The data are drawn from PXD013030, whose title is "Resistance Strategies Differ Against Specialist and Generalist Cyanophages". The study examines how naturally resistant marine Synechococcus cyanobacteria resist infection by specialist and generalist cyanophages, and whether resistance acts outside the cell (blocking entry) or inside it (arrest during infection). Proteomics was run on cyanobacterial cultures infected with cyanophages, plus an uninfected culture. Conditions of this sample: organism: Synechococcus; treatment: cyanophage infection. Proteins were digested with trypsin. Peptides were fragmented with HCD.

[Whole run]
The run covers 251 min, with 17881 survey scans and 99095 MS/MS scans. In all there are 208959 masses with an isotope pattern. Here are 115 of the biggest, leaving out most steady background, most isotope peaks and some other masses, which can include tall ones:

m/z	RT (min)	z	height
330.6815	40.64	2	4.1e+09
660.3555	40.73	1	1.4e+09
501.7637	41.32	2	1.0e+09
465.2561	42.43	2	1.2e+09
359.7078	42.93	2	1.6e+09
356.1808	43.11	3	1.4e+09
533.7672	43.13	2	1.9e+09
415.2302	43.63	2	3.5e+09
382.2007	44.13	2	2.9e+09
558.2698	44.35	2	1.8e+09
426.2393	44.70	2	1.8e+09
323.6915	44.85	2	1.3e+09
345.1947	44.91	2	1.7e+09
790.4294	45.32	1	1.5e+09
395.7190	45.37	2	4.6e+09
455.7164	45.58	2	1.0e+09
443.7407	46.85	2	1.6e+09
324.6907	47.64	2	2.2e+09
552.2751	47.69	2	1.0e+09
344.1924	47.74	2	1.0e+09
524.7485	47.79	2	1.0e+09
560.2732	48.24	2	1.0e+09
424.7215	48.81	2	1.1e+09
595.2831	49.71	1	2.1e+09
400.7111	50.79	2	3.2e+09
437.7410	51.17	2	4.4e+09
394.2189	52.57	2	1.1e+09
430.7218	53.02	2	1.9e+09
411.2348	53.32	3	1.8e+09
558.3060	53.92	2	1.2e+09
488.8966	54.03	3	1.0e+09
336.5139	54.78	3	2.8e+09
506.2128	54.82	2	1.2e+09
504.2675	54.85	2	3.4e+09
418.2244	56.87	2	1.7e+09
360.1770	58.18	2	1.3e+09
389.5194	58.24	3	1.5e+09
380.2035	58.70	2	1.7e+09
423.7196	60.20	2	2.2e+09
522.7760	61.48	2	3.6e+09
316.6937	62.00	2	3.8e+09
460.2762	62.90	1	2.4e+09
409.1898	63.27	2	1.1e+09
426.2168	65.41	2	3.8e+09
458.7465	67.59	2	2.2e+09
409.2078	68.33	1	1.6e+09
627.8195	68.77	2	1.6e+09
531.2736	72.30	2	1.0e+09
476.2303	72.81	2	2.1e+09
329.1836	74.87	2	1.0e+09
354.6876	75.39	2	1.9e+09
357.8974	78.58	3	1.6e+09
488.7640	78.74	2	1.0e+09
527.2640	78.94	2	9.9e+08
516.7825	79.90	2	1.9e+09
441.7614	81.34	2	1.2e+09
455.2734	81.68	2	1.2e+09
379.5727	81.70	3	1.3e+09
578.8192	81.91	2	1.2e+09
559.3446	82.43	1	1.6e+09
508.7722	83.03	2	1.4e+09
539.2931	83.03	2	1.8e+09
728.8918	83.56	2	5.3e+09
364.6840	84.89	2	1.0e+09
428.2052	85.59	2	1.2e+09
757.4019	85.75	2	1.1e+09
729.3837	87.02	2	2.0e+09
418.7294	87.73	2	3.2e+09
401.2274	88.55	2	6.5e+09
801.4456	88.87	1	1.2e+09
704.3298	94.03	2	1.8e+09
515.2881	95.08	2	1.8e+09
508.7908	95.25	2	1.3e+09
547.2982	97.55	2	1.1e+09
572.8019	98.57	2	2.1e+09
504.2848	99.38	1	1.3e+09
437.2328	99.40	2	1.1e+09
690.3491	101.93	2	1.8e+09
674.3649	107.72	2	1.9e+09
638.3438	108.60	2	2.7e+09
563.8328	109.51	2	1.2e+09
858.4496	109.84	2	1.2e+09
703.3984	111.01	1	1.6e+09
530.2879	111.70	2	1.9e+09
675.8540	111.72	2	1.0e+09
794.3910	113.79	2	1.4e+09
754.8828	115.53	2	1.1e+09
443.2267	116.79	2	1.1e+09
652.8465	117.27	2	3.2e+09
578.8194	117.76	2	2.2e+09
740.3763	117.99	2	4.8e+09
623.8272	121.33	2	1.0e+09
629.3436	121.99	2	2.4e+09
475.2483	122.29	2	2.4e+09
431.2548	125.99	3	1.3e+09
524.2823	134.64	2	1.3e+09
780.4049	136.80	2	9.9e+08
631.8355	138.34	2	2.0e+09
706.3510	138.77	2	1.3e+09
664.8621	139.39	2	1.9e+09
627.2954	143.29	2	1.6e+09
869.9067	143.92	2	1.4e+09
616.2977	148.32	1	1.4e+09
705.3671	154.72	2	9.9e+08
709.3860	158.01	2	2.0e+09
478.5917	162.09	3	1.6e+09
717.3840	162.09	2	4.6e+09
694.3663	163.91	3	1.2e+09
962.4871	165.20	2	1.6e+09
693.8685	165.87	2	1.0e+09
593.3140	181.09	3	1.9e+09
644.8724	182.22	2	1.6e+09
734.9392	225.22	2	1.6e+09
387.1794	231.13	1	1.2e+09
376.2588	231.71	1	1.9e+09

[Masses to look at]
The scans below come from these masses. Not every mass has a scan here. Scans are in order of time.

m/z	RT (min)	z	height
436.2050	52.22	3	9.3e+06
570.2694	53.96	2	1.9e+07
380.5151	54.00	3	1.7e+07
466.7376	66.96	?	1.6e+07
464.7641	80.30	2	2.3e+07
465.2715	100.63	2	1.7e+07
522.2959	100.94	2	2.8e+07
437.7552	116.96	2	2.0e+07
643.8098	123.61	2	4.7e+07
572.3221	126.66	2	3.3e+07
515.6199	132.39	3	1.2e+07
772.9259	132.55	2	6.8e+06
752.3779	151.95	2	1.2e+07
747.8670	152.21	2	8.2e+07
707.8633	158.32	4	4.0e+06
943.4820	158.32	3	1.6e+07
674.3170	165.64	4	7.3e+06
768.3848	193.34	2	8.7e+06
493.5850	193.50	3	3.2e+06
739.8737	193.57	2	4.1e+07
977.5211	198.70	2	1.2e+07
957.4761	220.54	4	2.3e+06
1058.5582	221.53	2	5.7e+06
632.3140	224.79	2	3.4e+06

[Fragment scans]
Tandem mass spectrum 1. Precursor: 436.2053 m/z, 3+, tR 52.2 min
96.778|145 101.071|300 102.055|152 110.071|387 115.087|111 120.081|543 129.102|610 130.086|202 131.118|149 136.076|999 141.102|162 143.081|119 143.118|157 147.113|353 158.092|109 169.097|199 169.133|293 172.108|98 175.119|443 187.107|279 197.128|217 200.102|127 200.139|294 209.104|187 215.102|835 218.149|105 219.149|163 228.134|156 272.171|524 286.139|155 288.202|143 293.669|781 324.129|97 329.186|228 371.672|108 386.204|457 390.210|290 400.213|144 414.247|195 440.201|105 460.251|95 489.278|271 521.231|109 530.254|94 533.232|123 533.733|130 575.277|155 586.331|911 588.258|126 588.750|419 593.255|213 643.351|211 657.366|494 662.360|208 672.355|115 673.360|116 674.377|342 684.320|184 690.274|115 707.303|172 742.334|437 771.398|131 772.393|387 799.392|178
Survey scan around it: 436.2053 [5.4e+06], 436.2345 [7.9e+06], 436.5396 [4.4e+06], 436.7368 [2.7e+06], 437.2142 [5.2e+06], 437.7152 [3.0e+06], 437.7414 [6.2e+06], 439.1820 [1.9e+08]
Peak annotations: 272.171 is y2; 175.119 is y1; 742.334 is y6; 588.750 is y10-NH3²⁺; 110.071 is imm H; 101.071 is imm Q; 102.055 is imm E; 533.733 is y9²⁺ M+1; 588.258 is y10-H2O²⁺; 533.232 is y9²⁺; 158.092 is y1-NH3; 371.672 is y6²⁺; 440.201 is y7²⁺; 530.254 is y4
Candidate: IQADHPDEEPR
P(correct): 99%

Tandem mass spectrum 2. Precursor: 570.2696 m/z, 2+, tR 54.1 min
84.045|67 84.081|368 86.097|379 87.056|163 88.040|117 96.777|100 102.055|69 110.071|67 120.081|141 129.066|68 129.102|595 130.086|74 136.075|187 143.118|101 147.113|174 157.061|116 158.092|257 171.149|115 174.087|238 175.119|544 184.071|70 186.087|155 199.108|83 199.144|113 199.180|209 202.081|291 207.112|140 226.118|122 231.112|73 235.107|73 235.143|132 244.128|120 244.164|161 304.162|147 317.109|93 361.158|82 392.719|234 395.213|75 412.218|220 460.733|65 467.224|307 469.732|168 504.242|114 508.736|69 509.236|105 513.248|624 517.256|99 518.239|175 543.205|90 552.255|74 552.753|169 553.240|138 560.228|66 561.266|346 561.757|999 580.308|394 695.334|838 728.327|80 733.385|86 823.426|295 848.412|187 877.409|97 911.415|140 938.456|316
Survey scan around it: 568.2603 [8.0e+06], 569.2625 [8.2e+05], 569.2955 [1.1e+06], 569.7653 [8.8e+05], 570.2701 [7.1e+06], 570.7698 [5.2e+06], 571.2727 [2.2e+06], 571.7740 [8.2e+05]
Peak annotations: 561.757 is p-NH3²⁺; 695.334 is y5; 513.248 is y8²⁺; 175.119 is y1; 580.308 is y4; 86.097 is imm L/I; 84.081 is imm K-NH3; 561.266 is p-H2O²⁺; 938.456 is y7; 467.224 is y3; 823.426 is y6; 202.081 is b2; 158.092 is y1-NH3; 174.087 is a2; 412.218 is y6²⁺; 136.075 is imm Y; 469.732 is y7²⁺; 87.056 is a1; 304.162 is y2; 244.128 is int. DK; 88.040 is imm D; 504.242 is y8-H2O²⁺; 317.109 is b3; 543.205 is b5-NH3; 184.071 is b2-H2O; 102.055 is imm E; 84.045 is imm E-H2O; 560.228 is b5
Candidate: NSDKDLYER
P(correct): 99%

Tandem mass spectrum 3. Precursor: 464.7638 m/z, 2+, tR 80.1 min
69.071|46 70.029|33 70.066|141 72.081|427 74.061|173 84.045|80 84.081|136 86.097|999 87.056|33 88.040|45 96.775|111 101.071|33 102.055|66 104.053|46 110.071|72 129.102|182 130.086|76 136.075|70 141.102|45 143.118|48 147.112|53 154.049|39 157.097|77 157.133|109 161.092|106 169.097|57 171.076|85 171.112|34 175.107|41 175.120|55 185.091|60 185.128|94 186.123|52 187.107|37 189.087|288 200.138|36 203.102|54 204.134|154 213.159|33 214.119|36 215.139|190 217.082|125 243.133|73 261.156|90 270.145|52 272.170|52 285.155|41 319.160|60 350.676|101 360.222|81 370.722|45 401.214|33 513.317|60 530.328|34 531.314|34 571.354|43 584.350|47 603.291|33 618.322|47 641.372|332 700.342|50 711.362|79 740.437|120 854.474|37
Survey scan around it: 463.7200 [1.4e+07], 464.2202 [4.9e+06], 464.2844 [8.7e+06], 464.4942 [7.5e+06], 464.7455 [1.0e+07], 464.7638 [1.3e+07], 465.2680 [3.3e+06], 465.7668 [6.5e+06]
Peak annotations: 86.097 is imm L/I; 72.081 is imm V; 641.372 is y6; 189.087 is b2; 129.102 is int. VG-CO; 74.061 is a1; 70.066 is imm P; 740.437 is y7; 161.092 is a2; 171.076 is b2-H2O; 84.045 is imm Q-NH3; 157.097 is int. VG; 513.317 is y4; 169.097 is int. SV-H2O; 175.120 is y1; 270.145 is b3-H2O; 272.170 is y2; 584.350 is y5; 370.722 is y7²⁺; 187.107 is int. SV; 101.071 is imm Q
Candidate: TSVGAQIPR
P(correct): 99%

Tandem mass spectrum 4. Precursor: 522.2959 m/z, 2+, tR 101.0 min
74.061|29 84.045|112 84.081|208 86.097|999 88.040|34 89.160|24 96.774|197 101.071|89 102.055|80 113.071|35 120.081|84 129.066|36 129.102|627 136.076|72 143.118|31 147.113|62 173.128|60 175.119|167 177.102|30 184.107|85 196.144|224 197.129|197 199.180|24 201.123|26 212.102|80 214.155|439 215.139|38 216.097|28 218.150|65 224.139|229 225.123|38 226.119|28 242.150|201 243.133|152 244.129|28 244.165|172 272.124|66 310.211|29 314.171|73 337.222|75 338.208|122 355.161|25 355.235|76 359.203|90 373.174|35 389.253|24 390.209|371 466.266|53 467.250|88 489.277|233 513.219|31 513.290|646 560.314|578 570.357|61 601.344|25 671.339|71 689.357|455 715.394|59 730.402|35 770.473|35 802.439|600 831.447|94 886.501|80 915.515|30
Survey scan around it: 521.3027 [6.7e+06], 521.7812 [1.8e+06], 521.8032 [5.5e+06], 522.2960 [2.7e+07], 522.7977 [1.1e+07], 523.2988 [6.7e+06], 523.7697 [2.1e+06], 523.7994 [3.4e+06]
Peak annotations: 86.097 is imm L/I; 513.290 is p-H2O²⁺; 802.439 is y7; 560.314 is y5; 689.357 is y6; 214.155 is a2; 390.209 is y3; 489.277 is y4; 224.139 is b2-H2O; 242.150 is b2; 175.119 is y1; 243.133 is int. LE; 338.208 is b3-NH3; 84.045 is imm E-H2O; 101.071 is a1; 467.250 is b4-NH3; 102.055 is imm E; 355.235 is b3; 337.222 is b3-H2O; 314.171 is int. LEA; 466.266 is b4-H2O; 225.123 is b2-NH3; 215.139 is int. LE-CO; 216.097 is int. SQ
Candidate: QLLEAVSQR
P(correct): 99%

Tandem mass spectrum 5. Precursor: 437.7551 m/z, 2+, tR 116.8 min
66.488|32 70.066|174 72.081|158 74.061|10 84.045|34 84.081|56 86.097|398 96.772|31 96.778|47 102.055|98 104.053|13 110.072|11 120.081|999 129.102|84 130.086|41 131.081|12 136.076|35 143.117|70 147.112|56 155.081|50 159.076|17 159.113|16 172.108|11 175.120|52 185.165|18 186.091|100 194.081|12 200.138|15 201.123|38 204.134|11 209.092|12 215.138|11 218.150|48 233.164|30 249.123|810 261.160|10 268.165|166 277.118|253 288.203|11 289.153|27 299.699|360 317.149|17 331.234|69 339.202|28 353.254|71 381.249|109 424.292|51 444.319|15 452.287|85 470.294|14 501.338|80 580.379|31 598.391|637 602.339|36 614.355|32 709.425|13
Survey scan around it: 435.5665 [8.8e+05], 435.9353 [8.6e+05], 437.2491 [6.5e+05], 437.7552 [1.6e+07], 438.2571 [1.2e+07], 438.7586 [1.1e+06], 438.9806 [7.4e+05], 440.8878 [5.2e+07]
Peak annotations: 120.081 is imm F; 249.123 is a2; 598.391 is y6; 86.097 is imm L/I; 299.699 is y6²⁺; 277.118 is b2; 70.066 is imm P; 268.165 is int. PGL; 381.249 is int. PGLL; 102.055 is imm E; 452.287 is int. PGLLA; 129.102 is y1-H2O; 501.338 is y5; 331.234 is y3; 84.081 is imm K-NH3; 147.112 is y1; 155.081 is int. PG; 218.150 is y2; 130.086 is y1-NH3; 201.123 is y2-NH3; 84.045 is imm E-H2O; 200.138 is y2-H2O; 444.319 is y4; 709.425 is y7-H2O
Candidate: FEPGLLAK
P(correct): 99%

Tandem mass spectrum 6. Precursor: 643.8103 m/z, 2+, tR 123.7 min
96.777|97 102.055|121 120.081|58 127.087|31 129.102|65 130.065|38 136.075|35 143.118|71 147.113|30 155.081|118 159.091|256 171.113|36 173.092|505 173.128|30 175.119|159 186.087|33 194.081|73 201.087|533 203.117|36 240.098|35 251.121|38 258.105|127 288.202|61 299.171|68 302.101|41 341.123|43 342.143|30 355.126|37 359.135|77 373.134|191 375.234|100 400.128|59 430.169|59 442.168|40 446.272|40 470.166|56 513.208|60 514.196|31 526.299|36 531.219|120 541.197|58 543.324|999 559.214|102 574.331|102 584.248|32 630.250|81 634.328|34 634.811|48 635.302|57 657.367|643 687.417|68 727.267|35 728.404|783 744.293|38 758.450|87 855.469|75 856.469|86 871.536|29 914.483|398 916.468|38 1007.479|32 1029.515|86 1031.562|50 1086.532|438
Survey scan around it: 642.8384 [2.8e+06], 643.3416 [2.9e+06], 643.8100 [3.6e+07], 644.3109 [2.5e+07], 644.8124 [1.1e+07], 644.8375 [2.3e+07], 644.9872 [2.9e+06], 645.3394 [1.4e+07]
Peak annotations: 543.324 is y5; 728.404 is y7; 657.367 is y6; 201.087 is b2; 173.092 is a2; 1086.532 is y10; 914.483 is y8; 159.091 is imm W; 373.134 is b4; 175.119 is y1; 258.105 is b3; 102.055 is imm E; 531.219 is a5; 559.214 is b5; 375.234 is y3; 1029.515 is y9; 630.250 is b6; 359.135 is int. GDW; 288.202 is y2; 430.169 is int. GDWA; 635.302 is p-NH3²⁺; 446.272 is y4; 744.293 is b7; 355.126 is b4-H2O; 526.299 is y5-NH3; 727.267 is b7-NH3; 240.098 is b3-H2O; 186.087 is int. AN
Candidate: AEGDWANPASIR
P(correct): 99%

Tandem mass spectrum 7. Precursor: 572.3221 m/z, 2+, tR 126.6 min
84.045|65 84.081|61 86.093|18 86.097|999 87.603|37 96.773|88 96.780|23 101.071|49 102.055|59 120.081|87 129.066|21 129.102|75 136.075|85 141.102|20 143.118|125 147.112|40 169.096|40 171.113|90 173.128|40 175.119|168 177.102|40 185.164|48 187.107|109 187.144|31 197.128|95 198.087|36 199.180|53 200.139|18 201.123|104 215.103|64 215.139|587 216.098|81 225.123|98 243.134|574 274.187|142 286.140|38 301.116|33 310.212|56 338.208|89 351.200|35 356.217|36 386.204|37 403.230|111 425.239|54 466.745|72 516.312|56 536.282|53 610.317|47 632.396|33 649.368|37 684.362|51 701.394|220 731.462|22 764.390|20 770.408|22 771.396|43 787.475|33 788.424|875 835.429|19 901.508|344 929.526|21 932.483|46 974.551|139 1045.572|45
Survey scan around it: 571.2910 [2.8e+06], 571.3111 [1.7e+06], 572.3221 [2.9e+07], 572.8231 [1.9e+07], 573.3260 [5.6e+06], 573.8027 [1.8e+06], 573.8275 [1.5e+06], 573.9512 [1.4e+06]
Peak annotations: 86.097 is imm L/I; 788.424 is y7; 215.139 is a2; 243.134 is b2; 901.508 is y8; 701.394 is y6; 175.119 is y1; 274.187 is y2; 143.118 is int. GL-CO; 403.230 is y3; 201.123 is int. IS; 225.123 is b2-H2O; 171.113 is int. GL; 338.208 is b3-H2O; 216.098 is int. SQ; 84.045 is imm E-H2O; 102.055 is a1; 516.312 is y4; 425.239 is b4-H2O; 684.362 is y6-NH3; 101.071 is imm Q; 610.317 is b6-H2O; 771.396 is y7-NH3; 173.128 is int. IS-CO; 386.204 is y3-NH3; 198.087 is int. SQ-H2O; 356.217 is b3; 351.200 is y6²⁺; 770.408 is y7-H2O
Candidate: ELISQGLEVR
P(correct): 99%

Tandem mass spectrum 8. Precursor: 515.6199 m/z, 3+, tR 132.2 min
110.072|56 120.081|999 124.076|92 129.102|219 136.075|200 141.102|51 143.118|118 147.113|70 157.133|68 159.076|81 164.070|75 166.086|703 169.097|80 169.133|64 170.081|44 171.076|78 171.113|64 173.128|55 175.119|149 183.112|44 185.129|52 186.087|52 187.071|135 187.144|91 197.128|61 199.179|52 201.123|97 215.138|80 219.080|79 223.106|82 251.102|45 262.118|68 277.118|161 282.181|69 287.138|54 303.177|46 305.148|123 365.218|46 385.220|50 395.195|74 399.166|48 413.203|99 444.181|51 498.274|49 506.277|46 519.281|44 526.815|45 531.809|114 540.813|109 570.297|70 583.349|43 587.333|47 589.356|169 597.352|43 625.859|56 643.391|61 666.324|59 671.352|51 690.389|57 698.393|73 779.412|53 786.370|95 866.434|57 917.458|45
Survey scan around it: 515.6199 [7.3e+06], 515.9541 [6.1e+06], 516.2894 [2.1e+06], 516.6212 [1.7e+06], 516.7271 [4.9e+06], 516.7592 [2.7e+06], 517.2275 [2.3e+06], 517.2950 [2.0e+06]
Peak annotations: 120.081 is imm F; 166.086 is y1; 277.118 is y2-H2O; 187.071 is int. GE; 143.118 is int. IG-CO; 531.809 is b11-H2O²⁺; 540.813 is b11²⁺; 187.144 is int. LT-CO; 159.076 is int. GE-CO; 169.097 is b2-NH3; 215.138 is int. LT; 698.393 is b7; 570.297 is b6; 282.181 is int. PAL; 157.133 is int. AL-CO; 171.113 is int. IG; 197.128 is int. LT-H2O; 690.389 is b14²⁺; 625.859 is b13²⁺; 186.087 is int. GQ; 185.129 is int. AL; 671.352 is y13-H2O²⁺; 385.220 is b4; 597.352 is b12²⁺
Candidate: KGQAGQKPALTIGEF
P(correct): 99%

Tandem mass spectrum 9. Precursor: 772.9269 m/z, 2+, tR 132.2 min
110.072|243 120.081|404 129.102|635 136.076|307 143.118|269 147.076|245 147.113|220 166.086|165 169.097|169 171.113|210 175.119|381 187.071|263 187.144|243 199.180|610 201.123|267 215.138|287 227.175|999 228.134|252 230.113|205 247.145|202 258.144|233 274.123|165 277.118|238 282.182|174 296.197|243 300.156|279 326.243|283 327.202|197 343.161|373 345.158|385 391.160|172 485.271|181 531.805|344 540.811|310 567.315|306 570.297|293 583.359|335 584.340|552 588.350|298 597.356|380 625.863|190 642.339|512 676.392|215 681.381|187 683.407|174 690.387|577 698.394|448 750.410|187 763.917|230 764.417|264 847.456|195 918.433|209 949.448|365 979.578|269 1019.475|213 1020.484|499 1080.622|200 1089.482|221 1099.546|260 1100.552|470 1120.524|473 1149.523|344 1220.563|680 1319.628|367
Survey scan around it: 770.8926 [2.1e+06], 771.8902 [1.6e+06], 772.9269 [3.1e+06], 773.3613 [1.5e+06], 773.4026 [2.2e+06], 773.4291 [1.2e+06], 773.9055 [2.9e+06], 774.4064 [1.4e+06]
The same neutral mass as scan 8, in a different charge state and at about the same time. Shared peaks include scan 8's b6, b7, b11²⁺, b12²⁺, b13²⁺, b14²⁺ and y1.
Peak annotations: 690.387 is b14²⁺; 698.394 is b7; 120.081 is imm F; 597.356 is b12²⁺; 531.805 is b11-H2O²⁺; 540.811 is b11²⁺; 588.350 is b12-H2O²⁺; 570.297 is b6; 300.156 is int. IGE; 979.578 is b10; 764.417 is p-NH3²⁺; 277.118 is y2-H2O; 763.917 is p-H2O²⁺; 1080.622 is b11; 847.456 is y8; 625.863 is b13²⁺; 750.410 is y7; 282.182 is int. PAL; 169.097 is b2-NH3; 166.086 is y1
Candidate: KGQAGQKPALTIGEF
P(correct): 99%

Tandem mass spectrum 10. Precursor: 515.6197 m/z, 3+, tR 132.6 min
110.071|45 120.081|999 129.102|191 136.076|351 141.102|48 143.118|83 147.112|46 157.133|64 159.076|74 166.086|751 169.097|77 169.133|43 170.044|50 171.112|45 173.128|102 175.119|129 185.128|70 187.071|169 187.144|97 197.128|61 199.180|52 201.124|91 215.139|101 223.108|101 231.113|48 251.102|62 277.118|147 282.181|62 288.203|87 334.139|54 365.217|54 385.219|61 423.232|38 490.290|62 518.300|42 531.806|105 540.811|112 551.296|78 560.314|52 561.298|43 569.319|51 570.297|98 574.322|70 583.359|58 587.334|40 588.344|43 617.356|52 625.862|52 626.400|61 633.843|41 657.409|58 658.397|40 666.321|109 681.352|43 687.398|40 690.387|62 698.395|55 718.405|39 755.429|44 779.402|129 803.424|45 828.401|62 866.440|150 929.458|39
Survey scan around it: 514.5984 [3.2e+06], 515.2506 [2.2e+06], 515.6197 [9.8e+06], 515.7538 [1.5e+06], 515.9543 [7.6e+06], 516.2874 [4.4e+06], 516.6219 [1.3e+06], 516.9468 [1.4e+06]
Same precursor as scan 8 and at about the same time. The peaks in common include that scan's b4, b6, b7, b11²⁺, b13²⁺, b14²⁺ and y1.
Peak annotations: 120.081 is imm F; 166.086 is y1; 187.071 is int. GE; 277.118 is y2-H2O; 540.811 is b11²⁺; 531.806 is b11-H2O²⁺; 215.139 is int. LT; 570.297 is b6; 187.144 is int. LT-CO; 143.118 is int. IG-CO; 169.097 is b2-NH3; 159.076 is int. GE-CO; 185.128 is int. AL; 157.133 is int. AL-CO; 490.290 is b10²⁺; 282.181 is int. PAL; 690.387 is b14²⁺; 385.219 is b4; 197.128 is int. LT-H2O; 698.395 is b7; 334.139 is y3-H2O; 617.356 is b13-NH3²⁺; 625.862 is b13²⁺; 171.112 is int. IG; 588.344 is b12-H2O²⁺
Candidate: KGQAGQKPALTIGEF
P(correct): 99%

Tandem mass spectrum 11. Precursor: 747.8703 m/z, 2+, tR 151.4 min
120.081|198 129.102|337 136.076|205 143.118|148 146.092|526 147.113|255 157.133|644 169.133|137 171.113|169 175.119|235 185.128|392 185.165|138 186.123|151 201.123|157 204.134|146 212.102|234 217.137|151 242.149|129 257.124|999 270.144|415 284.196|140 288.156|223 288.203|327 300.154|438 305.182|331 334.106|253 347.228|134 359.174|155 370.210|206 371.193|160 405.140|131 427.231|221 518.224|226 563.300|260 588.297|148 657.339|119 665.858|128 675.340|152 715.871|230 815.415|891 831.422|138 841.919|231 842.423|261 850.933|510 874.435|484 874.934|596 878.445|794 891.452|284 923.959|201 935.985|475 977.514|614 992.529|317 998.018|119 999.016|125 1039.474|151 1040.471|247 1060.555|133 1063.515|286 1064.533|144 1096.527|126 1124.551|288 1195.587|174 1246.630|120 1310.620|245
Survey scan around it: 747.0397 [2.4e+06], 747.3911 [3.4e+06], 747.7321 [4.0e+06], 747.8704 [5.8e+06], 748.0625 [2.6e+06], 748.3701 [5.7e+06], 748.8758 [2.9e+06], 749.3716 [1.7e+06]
Peak annotations: 878.445 is y8; 157.133 is a2; 977.514 is y9; 300.154 is b3; 185.128 is b2; 129.102 is y1-H2O; 1124.551 is y10; 563.300 is y5; 147.113 is y1; 334.106 is int. DAM[Oxidation]; 1310.620 is y12; 715.871 is p-CH4SO²⁺; 518.224 is b5; 1195.587 is y11; 371.193 is b4; 347.228 is y3; 1060.555 is y10-CH4SO
Candidate: ALDAM[Oxidation]VDTVTDSLK
P(correct): 99%

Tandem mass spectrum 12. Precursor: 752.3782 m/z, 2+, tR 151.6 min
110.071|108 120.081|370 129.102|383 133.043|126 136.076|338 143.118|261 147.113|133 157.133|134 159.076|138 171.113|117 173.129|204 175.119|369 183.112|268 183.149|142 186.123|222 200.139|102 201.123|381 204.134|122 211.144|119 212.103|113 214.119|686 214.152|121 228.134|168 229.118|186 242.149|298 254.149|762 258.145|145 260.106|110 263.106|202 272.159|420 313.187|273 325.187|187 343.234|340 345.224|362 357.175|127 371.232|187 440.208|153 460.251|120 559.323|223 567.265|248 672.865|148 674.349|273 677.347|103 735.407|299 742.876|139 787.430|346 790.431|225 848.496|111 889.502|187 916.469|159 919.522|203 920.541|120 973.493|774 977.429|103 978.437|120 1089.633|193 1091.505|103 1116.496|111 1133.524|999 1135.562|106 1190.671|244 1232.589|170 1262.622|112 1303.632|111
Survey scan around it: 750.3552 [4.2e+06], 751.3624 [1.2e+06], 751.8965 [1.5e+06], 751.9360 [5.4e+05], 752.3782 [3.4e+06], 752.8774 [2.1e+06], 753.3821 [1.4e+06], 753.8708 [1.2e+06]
Peak annotations: 1133.524 is y10; 973.493 is y9; 254.149 is b3-H2O; 272.159 is b3; 201.123 is b2; 175.119 is y1; 345.224 is y3; 787.430 is y7; 343.234 is a4; 674.349 is y6; 183.112 is b2-H2O; 143.118 is int. AV-CO; 567.265 is y10²⁺; 559.323 is y5; 173.129 is a2; 371.232 is b4; 229.118 is int. LD; 1232.589 is y11; 916.469 is y8; 258.145 is int. SAV; 159.076 is int. SA; 133.043 is imm C(cam); 460.251 is y4; 171.113 is int. AV; 1303.632 is y12; 1116.496 is y10-NH3; 260.106 is int. VC[Carbamidomethyl]
Candidate: ISAVC[Carbamidomethyl]GELDVDGLR
P(correct): 99%

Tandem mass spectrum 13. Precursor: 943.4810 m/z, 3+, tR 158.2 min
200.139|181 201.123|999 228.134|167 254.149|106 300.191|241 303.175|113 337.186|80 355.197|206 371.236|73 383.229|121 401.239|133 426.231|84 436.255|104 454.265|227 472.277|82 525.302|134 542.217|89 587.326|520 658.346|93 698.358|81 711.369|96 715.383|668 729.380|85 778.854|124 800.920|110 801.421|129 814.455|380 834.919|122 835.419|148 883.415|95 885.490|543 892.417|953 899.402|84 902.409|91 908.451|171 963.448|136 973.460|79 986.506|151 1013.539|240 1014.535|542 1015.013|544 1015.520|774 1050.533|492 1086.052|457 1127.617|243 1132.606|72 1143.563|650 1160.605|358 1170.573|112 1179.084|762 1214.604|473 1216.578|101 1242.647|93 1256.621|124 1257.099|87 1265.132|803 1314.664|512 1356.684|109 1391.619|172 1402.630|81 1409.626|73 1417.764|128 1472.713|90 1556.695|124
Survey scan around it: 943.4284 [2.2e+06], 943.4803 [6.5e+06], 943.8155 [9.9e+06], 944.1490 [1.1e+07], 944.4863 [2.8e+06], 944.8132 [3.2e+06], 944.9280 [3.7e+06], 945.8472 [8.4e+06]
Peak annotations: 201.123 is b2; 1265.132 is y24²⁺; 1015.520 is y18²⁺ M+1; 1179.084 is y22²⁺; 715.383 is y6; 1143.563 is y21²⁺; 1015.013 is y18²⁺; 885.490 is y8; 1014.535 is y9; 587.326 is y5; 1314.664 is y25²⁺; 1050.533 is y19²⁺; 1214.604 is y23²⁺; 1086.052 is y20²⁺; 814.455 is y7; 1160.605 is b12; 1127.617 is y10; 300.191 is b3; 1013.539 is b11; 454.265 is b5-H2O; 200.139 is int. VQ-CO; 908.451 is y16²⁺; 228.134 is int. VQ; 986.506 is y17²⁺; 835.419 is y15²⁺ M+1; 525.302 is b6-H2O; 401.239 is b4; 1256.621 is y24-NH3²⁺; 834.919 is y15²⁺; 383.229 is b4-H2O; 303.175 is y2; 1170.573 is y22-NH3²⁺; 1356.684 is y12; 711.369 is b8-H2O; 1242.647 is y11; 658.346 is b7; 542.217 is int. PSQND; 729.380 is b8; 472.277 is b5; 698.358 is y6-NH3; 1132.606 is a12
Candidate: TVVTAADAAGRFPSQNDLEAVQGNIQR
P(correct): 99%

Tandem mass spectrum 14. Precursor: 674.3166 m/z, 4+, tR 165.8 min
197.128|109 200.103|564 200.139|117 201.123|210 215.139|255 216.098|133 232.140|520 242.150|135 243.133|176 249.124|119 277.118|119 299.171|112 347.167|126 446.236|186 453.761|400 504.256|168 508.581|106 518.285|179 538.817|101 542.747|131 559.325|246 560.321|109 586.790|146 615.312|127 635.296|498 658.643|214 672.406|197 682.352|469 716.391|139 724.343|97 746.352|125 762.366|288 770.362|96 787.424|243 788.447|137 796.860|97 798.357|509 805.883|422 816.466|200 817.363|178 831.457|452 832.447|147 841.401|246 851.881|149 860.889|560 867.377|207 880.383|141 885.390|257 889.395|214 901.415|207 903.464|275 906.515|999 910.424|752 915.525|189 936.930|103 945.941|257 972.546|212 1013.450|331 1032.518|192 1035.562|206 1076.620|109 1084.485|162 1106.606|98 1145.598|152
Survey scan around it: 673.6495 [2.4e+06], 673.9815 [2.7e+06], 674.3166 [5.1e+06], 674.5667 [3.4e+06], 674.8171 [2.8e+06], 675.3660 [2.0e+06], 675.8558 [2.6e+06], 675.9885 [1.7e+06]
Peak annotations: 906.515 is y8; 200.103 is int. QA; 232.140 is y2; 798.357 is b6; 635.296 is b5; 682.352 is y13²⁺; 805.883 is y15²⁺; 453.761 is y8²⁺; 1013.450 is b8; 762.366 is y14²⁺; 885.390 is b7; 559.325 is y5; 841.401 is y16²⁺; 867.377 is b7-H2O; 672.406 is y6; 446.236 is y4; 504.256 is b4; 1084.485 is b9; 216.098 is int. SQ; 542.747 is b9²⁺; 347.167 is y3; 249.124 is int. FE-CO; 277.118 is int. FE; 1076.620 is y10; 508.581 is y14³⁺; 538.817 is y10²⁺; 770.362 is a6
Candidate: ARFEMYSQASC[Carbamidomethyl]GDDGLPHLIVDGR
P(correct): 99%

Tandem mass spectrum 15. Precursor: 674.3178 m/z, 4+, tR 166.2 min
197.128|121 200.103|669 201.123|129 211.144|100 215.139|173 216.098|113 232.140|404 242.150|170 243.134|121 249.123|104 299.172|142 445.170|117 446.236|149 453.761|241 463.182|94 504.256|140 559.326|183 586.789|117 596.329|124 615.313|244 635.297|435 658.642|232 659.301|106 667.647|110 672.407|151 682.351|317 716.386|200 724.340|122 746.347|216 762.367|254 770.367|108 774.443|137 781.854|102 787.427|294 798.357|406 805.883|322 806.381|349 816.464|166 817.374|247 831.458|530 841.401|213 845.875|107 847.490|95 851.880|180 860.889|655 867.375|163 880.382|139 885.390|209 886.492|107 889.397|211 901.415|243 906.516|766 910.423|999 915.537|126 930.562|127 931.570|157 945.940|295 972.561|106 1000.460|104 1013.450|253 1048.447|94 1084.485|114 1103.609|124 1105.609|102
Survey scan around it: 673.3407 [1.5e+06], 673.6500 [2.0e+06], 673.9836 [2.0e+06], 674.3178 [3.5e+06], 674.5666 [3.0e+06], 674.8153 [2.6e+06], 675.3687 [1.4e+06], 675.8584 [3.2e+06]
Same precursor as scan 14 and at about the same time. Shared peaks include that scan's y4, y6, y8, y8²⁺, y13²⁺, y14²⁺, y15²⁺ and y16²⁺.
Peak annotations: 906.516 is y8; 635.297 is b5; 798.357 is b6; 232.140 is y2; 806.381 is y15²⁺ M+1; 805.883 is y15²⁺; 682.351 is y13²⁺; 762.367 is y14²⁺; 1013.450 is b8; 453.761 is y8²⁺; 841.401 is y16²⁺; 885.390 is b7; 867.375 is b7-H2O; 672.407 is y6; 446.236 is y4; 504.256 is b4; 596.329 is y11²⁺; 1084.485 is b9; 770.367 is a6
Candidate: ARFEMYSQASC[Carbamidomethyl]GDDGLPHLIVDGR
P(correct): 99%

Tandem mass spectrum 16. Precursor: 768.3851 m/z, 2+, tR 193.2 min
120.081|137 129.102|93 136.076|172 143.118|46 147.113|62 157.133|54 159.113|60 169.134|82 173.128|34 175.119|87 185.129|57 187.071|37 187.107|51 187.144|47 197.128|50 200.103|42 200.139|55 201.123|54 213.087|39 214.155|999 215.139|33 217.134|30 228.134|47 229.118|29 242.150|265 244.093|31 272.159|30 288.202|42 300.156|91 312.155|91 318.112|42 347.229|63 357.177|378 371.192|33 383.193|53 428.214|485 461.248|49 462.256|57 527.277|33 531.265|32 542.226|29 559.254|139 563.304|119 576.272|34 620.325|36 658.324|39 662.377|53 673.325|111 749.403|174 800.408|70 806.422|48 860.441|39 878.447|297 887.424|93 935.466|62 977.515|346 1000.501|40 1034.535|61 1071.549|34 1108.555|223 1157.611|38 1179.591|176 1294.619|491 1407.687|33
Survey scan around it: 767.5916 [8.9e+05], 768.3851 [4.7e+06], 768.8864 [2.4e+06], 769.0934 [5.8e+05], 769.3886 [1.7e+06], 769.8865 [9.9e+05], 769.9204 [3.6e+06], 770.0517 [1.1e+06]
Relative to scan 11, the neutral mass is about 41.03 Da heavier. Recurring here: that scan's y1, y3, y5, y8 and y9. Shifted by that mass: that scan's b5 to 559.254.
Peak annotations: 214.155 is a2; 1294.619 is y12; 428.214 is b4; 357.177 is b3; 977.515 is y9; 878.447 is y8; 242.150 is b2; 1108.555 is y10; 1179.591 is y11; 559.254 is b5; 563.304 is y5; 129.102 is y1-H2O; 300.156 is int. LDA; 347.229 is y3; 147.113 is y1; 462.256 is y4; 201.123 is int. TV; 662.377 is y6; 318.112 is int. DAM; 860.441 is y8-H2O; 658.324 is b6; 187.071 is int. DA; 173.128 is int. TV-CO; 229.118 is int. LD
Candidate: [Carbamidomethyl]-ALDAMVDTVTDSLK
P(correct): 70%

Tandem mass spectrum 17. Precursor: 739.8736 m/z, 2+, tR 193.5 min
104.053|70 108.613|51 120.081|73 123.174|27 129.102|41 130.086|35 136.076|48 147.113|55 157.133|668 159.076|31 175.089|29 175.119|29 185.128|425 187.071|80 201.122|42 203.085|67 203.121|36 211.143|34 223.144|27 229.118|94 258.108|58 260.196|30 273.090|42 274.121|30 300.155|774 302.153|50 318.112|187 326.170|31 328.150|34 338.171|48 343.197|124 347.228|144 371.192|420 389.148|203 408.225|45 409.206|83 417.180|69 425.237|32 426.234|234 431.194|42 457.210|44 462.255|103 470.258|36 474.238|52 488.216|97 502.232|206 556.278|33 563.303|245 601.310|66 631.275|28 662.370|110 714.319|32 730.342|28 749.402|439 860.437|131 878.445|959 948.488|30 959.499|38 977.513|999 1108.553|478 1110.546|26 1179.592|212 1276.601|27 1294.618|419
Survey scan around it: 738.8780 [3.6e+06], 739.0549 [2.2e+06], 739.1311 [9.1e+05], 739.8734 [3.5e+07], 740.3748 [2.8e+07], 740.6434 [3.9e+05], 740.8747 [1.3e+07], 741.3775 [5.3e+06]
Relative to scan 11, the neutral mass is about 15.99 Da lighter. The peaks in common include scan 11's b2, b3, b4, y1, y3, y5, y8 and y9. Moved by the same mass: scan 11's b5 to 502.232, y10 to 1108.553, y11 to 1179.592, y12 to 1294.618.
Peak annotations: 977.513 is y9; 878.445 is y8; 300.155 is b3; 157.133 is a2; 1108.553 is y10; 185.128 is b2; 371.192 is b4; 1294.618 is y12; 563.303 is y5; 1179.592 is y11; 502.232 is b5; 318.112 is int. DAM; 347.228 is y3; 860.437 is y8-H2O; 343.197 is a4; 662.370 is y6; 462.255 is y4; 229.118 is int. LD; 187.071 is int. DA; 104.053 is imm M; 417.180 is int. DAMV; 203.085 is int. AM; 147.113 is y1; 474.238 is a5; 302.153 is int. AMV; 201.122 is int. TV; 431.194 is int. LDAM; 129.102 is y1-H2O; 959.499 is y9-H2O; 130.086 is y1-NH3; 159.076 is int. DA-CO; 260.196 is y2; 175.089 is int. AM-CO; 1276.601 is y12-H2O
Candidate: ALDAMVDTVTDSLK
P(correct): 99%

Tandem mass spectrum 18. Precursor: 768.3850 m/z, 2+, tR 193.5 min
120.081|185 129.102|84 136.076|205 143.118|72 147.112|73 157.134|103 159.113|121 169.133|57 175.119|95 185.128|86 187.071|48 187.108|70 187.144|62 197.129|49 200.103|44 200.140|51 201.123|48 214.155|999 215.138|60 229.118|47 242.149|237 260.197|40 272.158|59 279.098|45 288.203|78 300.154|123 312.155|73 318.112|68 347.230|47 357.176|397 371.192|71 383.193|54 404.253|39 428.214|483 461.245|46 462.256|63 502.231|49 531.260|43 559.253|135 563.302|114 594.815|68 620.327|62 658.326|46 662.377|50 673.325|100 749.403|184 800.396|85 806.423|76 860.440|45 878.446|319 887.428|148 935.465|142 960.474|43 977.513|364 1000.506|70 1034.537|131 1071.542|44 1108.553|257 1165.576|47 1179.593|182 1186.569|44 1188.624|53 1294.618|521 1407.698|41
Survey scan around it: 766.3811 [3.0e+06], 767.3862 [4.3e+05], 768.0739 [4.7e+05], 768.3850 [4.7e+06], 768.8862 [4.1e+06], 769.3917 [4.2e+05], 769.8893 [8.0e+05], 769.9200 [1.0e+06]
Compared with scan 17, the neutral mass is about 57.02 Da heavier. Recurring here: that scan's y4, y5, y6, y8, y9, y10, y11 and y12. Moved by the same mass: scan 17's b2 to 242.149, b3 to 357.176, b4 to 428.214, b5 to 559.253.
Peak annotations: 214.155 is a2; 1294.618 is y12; 428.214 is b4; 357.176 is b3; 977.513 is y9; 878.446 is y8; 1108.553 is y10; 242.149 is b2; 1179.593 is y11; 559.253 is b5; 300.154 is int. LDA; 563.302 is y5; 129.102 is y1-H2O; 147.112 is y1; 318.112 is int. DAM; 462.256 is y4; 662.377 is y6; 201.123 is int. TV; 187.071 is int. DA; 229.118 is int. LD; 347.230 is y3; 658.326 is b6; 860.440 is y8-H2O; 531.260 is a5; 1407.698 is y13; 260.197 is y2
Candidate: [Carbamidomethyl]-ALDAMVDTVTDSLK
P(correct): 85%

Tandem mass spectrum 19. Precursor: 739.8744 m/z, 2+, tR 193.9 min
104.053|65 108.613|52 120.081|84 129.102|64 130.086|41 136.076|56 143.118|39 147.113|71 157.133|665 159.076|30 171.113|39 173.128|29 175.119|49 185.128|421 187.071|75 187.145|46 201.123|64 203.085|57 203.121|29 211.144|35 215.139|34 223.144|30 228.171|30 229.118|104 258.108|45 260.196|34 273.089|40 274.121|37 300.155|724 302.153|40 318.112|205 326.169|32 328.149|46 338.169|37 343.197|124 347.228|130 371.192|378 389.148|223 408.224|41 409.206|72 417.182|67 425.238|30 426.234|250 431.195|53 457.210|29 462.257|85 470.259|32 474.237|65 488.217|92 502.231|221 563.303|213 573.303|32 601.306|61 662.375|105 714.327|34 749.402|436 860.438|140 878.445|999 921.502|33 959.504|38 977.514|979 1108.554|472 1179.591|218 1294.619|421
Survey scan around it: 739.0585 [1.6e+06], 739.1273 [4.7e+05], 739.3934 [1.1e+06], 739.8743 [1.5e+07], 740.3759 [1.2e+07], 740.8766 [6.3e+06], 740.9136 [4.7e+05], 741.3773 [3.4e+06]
Same precursor as scan 17 and at about the same time. Shared peaks include scan 17's y4, y5, y6, y8, y9, y10, y11 and y12.
Peak annotations: 878.445 is y8; 977.514 is y9; 300.155 is b3; 157.133 is a2; 1108.554 is y10; 1294.619 is y12; 185.128 is b2; 371.192 is b4; 502.231 is b5; 1179.591 is y11; 563.303 is y5; 318.112 is int. DAM; 860.438 is y8-H2O; 347.228 is y3; 343.197 is a4; 662.375 is y6; 229.118 is int. LD; 462.257 is y4; 187.071 is int. DA; 147.113 is y1; 417.182 is int. DAMV; 104.053 is imm M; 474.237 is a5; 201.123 is int. TV; 129.102 is y1-H2O; 601.306 is b6; 203.085 is int. AM; 431.195 is int. LDAM; 130.086 is y1-NH3; 302.153 is int. AMV; 959.504 is y9-H2O; 260.196 is y2; 573.303 is a6; 159.076 is int. DA-CO; 173.128 is int. TV-CO
Candidate: ALDAMVDTVTDSLK
P(correct): 99%

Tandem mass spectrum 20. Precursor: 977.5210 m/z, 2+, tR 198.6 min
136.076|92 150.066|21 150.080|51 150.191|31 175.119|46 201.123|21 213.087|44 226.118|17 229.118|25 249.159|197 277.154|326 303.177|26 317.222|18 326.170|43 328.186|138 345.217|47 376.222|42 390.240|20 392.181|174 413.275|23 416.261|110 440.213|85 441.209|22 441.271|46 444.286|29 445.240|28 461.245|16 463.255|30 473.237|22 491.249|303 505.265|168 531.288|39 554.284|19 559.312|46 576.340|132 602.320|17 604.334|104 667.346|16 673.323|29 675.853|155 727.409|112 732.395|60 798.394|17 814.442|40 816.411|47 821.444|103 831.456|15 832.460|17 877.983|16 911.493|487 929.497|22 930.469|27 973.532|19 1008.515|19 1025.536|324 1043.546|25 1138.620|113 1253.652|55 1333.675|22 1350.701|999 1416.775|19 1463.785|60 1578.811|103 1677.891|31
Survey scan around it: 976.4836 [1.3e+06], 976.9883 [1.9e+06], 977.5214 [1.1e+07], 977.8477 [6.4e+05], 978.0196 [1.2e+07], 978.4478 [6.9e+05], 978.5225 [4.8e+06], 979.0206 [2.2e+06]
Peak annotations: 1350.701 is y12; 911.493 is y8; 277.154 is b2; 1025.536 is y9; 491.249 is b4; 249.159 is a2; 675.853 is y12²⁺; 328.186 is int. LVD; 576.340 is a5; 1138.620 is y10; 727.409 is y6; 416.261 is y3; 604.334 is b5; 1578.811 is y14; 136.076 is imm Y; 440.213 is int. PDIN; 732.395 is y13²⁺; 1463.785 is y13; 1253.652 is y11; 816.411 is b7; 175.119 is y1; 441.271 is int. LVDL; 213.087 is int. PD; 326.170 is int. DLP; 376.222 is b3; 814.442 is y7; 531.288 is y4; 1677.891 is y15; 463.255 is a4; 303.177 is y2; 229.118 is int. DL; 1043.546 is b9; 473.237 is b4-H2O; 929.497 is b8; 1333.675 is y12-NH3; 201.123 is int. DL-CO; 1008.515 is y9-NH3; 667.346 is y12-NH3²⁺
Candidate: YLVDLPDINPSPVDLQR
P(correct): 99%

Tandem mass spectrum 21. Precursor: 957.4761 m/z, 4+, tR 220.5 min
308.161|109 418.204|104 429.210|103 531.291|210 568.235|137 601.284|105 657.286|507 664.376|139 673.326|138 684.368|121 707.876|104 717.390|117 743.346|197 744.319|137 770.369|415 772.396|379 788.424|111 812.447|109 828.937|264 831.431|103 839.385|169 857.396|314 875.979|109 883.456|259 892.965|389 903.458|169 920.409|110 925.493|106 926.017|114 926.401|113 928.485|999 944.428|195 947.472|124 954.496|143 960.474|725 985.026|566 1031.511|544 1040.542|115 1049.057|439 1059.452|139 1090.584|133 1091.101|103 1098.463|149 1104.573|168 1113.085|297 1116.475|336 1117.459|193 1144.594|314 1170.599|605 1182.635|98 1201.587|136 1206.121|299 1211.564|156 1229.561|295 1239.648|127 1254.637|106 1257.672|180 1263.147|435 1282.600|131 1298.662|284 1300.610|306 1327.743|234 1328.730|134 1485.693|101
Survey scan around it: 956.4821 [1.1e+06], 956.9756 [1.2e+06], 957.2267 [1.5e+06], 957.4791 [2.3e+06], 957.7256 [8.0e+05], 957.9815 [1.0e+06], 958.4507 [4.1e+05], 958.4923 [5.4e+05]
Peak annotations: 928.485 is y16²⁺; 1170.599 is y20²⁺; 985.026 is y17²⁺; 1049.057 is y18²⁺; 1263.147 is y22²⁺; 892.965 is y15²⁺; 772.396 is y13²⁺; 1116.475 is b10; 857.396 is b7; 1300.610 is b12; 1206.121 is y21²⁺; 1113.085 is y19²⁺; 1229.561 is b11; 1298.662 is y23²⁺; 828.937 is y14²⁺; 743.346 is b14²⁺; 944.428 is b8; 839.385 is b7-H2O; 1104.573 is y19-NH3²⁺; 1211.564 is b11-H2O; 1098.463 is b10-H2O; 1059.452 is b9; 744.319 is b6; 1282.600 is b12-H2O; 1040.542 is y18-NH3²⁺; 920.409 is b17-NH3²⁺; 1254.637 is y22-NH3²⁺; 707.876 is y12²⁺; 429.210 is b7²⁺; 1485.693 is b14
Candidate: EEAEREISN[Deamidated]GIANADQQLAQLEQEGQTVVDQVRR picked at isotope +2
P(correct): 90%

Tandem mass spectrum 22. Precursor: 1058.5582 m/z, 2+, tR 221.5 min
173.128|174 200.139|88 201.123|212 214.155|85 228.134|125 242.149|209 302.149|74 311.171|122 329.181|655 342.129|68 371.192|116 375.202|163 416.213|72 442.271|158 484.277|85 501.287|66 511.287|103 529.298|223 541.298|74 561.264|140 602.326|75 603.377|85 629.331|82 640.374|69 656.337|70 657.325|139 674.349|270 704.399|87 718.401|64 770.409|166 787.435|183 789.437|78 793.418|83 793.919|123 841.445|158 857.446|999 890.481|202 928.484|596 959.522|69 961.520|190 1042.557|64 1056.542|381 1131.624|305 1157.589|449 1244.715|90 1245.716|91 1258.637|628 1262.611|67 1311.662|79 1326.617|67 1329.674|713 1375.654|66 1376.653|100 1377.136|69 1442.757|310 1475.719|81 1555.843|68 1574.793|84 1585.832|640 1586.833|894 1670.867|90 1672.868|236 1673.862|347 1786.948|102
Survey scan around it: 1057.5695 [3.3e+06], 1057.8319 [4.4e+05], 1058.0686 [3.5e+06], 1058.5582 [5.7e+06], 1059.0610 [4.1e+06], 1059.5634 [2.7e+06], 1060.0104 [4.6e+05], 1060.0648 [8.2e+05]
Peak annotations: 857.446 is y9; 1329.674 is y14; 1258.637 is y13; 928.484 is y10; 1157.589 is y12; 1056.542 is y11; 1442.757 is y15; 674.349 is b6; 787.435 is b7; 770.409 is b7-NH3; 375.202 is b3; 841.445 is b8-NH3; 561.264 is b5; 657.325 is b6-NH3; 228.134 is b2; 1670.867 is y17; 200.139 is a2; 1311.662 is y14-H2O; 602.326 is y6; 656.337 is b6-H2O; 959.522 is b9; 1555.843 is y16; 1042.557 is b10-H2O
Candidate: NLFADLLATTQAPSATATGPR
P(correct): 99%
Another precursor seems to contribute: SLQLSPDELGLATADLETLK, charge 2, m/z 1057.57; its peaks: 201.123 is b2; 329.181 is b3; 529.298 is b5; 718.401 is y6; 789.437 is y7; 890.481 is y8; 961.520 is y9; 1131.624 is y11; 1244.715 is y12; 1585.832 is y15; 1672.868 is y16

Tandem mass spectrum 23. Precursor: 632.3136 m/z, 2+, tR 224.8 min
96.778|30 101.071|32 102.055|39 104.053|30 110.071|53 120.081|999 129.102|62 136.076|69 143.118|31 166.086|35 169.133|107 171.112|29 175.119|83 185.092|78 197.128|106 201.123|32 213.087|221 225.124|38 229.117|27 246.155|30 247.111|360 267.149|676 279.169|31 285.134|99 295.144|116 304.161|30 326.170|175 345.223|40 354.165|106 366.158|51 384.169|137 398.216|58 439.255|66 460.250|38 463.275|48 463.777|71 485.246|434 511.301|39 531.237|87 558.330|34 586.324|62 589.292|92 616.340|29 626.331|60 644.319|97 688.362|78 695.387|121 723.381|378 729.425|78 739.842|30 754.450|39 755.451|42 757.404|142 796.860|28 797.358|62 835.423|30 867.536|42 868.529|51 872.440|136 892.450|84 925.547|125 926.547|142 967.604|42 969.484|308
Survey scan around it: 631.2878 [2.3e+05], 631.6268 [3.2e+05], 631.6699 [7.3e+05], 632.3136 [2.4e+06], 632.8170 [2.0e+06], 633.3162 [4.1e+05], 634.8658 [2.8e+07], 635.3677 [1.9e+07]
Peak annotations: 120.081 is imm F; 267.149 is a2; 485.246 is y8²⁺; 723.381 is int. PDLLFH; 247.111 is y2; 969.484 is y8; 213.087 is int. PD; 326.170 is int. PDL; 757.404 is y6; 384.169 is y3; 872.440 is y7; 295.144 is b2; 285.134 is int. FH; 644.319 is y5; 531.237 is y4; 185.092 is int. PD-CO; 439.255 is int. PDLL; 586.324 is int. PDLLF; 398.216 is int. LFH; 110.071 is imm H; 366.158 is y3-H2O; 511.301 is int. LLFH; 201.123 is int. DL-CO; 104.053 is imm M; 229.117 is int. DL
Candidate: FFPDLLFHPM
P(correct): 99%

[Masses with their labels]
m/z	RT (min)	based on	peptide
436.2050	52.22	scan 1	IQADHPDEEPR
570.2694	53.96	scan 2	NSDKDLYER
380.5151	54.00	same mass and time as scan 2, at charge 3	NSDKDLYER
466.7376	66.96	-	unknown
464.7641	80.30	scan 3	TSVGAQIPR
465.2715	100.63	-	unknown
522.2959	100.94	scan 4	QLLEAVSQR
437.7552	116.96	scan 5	FEPGLLAK
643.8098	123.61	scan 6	AEGDWANPASIR
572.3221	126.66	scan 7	ELISQGLEVR
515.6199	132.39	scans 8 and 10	KGQAGQKPALTIGEF
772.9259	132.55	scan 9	KGQAGQKPALTIGEF
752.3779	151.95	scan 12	ISAVC[Carbamidomethyl]GELDVDGLR
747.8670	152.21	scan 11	ALDAM[Oxidation]VDTVTDSLK
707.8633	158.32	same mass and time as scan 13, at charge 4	TVVTAADAAGRFPSQNDLEAVQGNIQR
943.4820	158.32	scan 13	TVVTAADAAGRFPSQNDLEAVQGNIQR
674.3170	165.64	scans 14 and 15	ARFEMYSQASC[Carbamidomethyl]GDDGLPHLIVDGR
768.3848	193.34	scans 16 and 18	[Carbamidomethyl]-ALDAMVDTVTDSLK
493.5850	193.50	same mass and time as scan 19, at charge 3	ALDAMVDTVTDSLK
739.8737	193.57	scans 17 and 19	ALDAMVDTVTDSLK
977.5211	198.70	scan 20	YLVDLPDINPSPVDLQR
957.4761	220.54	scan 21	EEAEREISN[Deamidated]GIANADQQLAQLEQEGQTVVDQVRR picked at isotope +2
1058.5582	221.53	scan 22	NLFADLLATTQAPSATATGPR
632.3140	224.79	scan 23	FFPDLLFHPM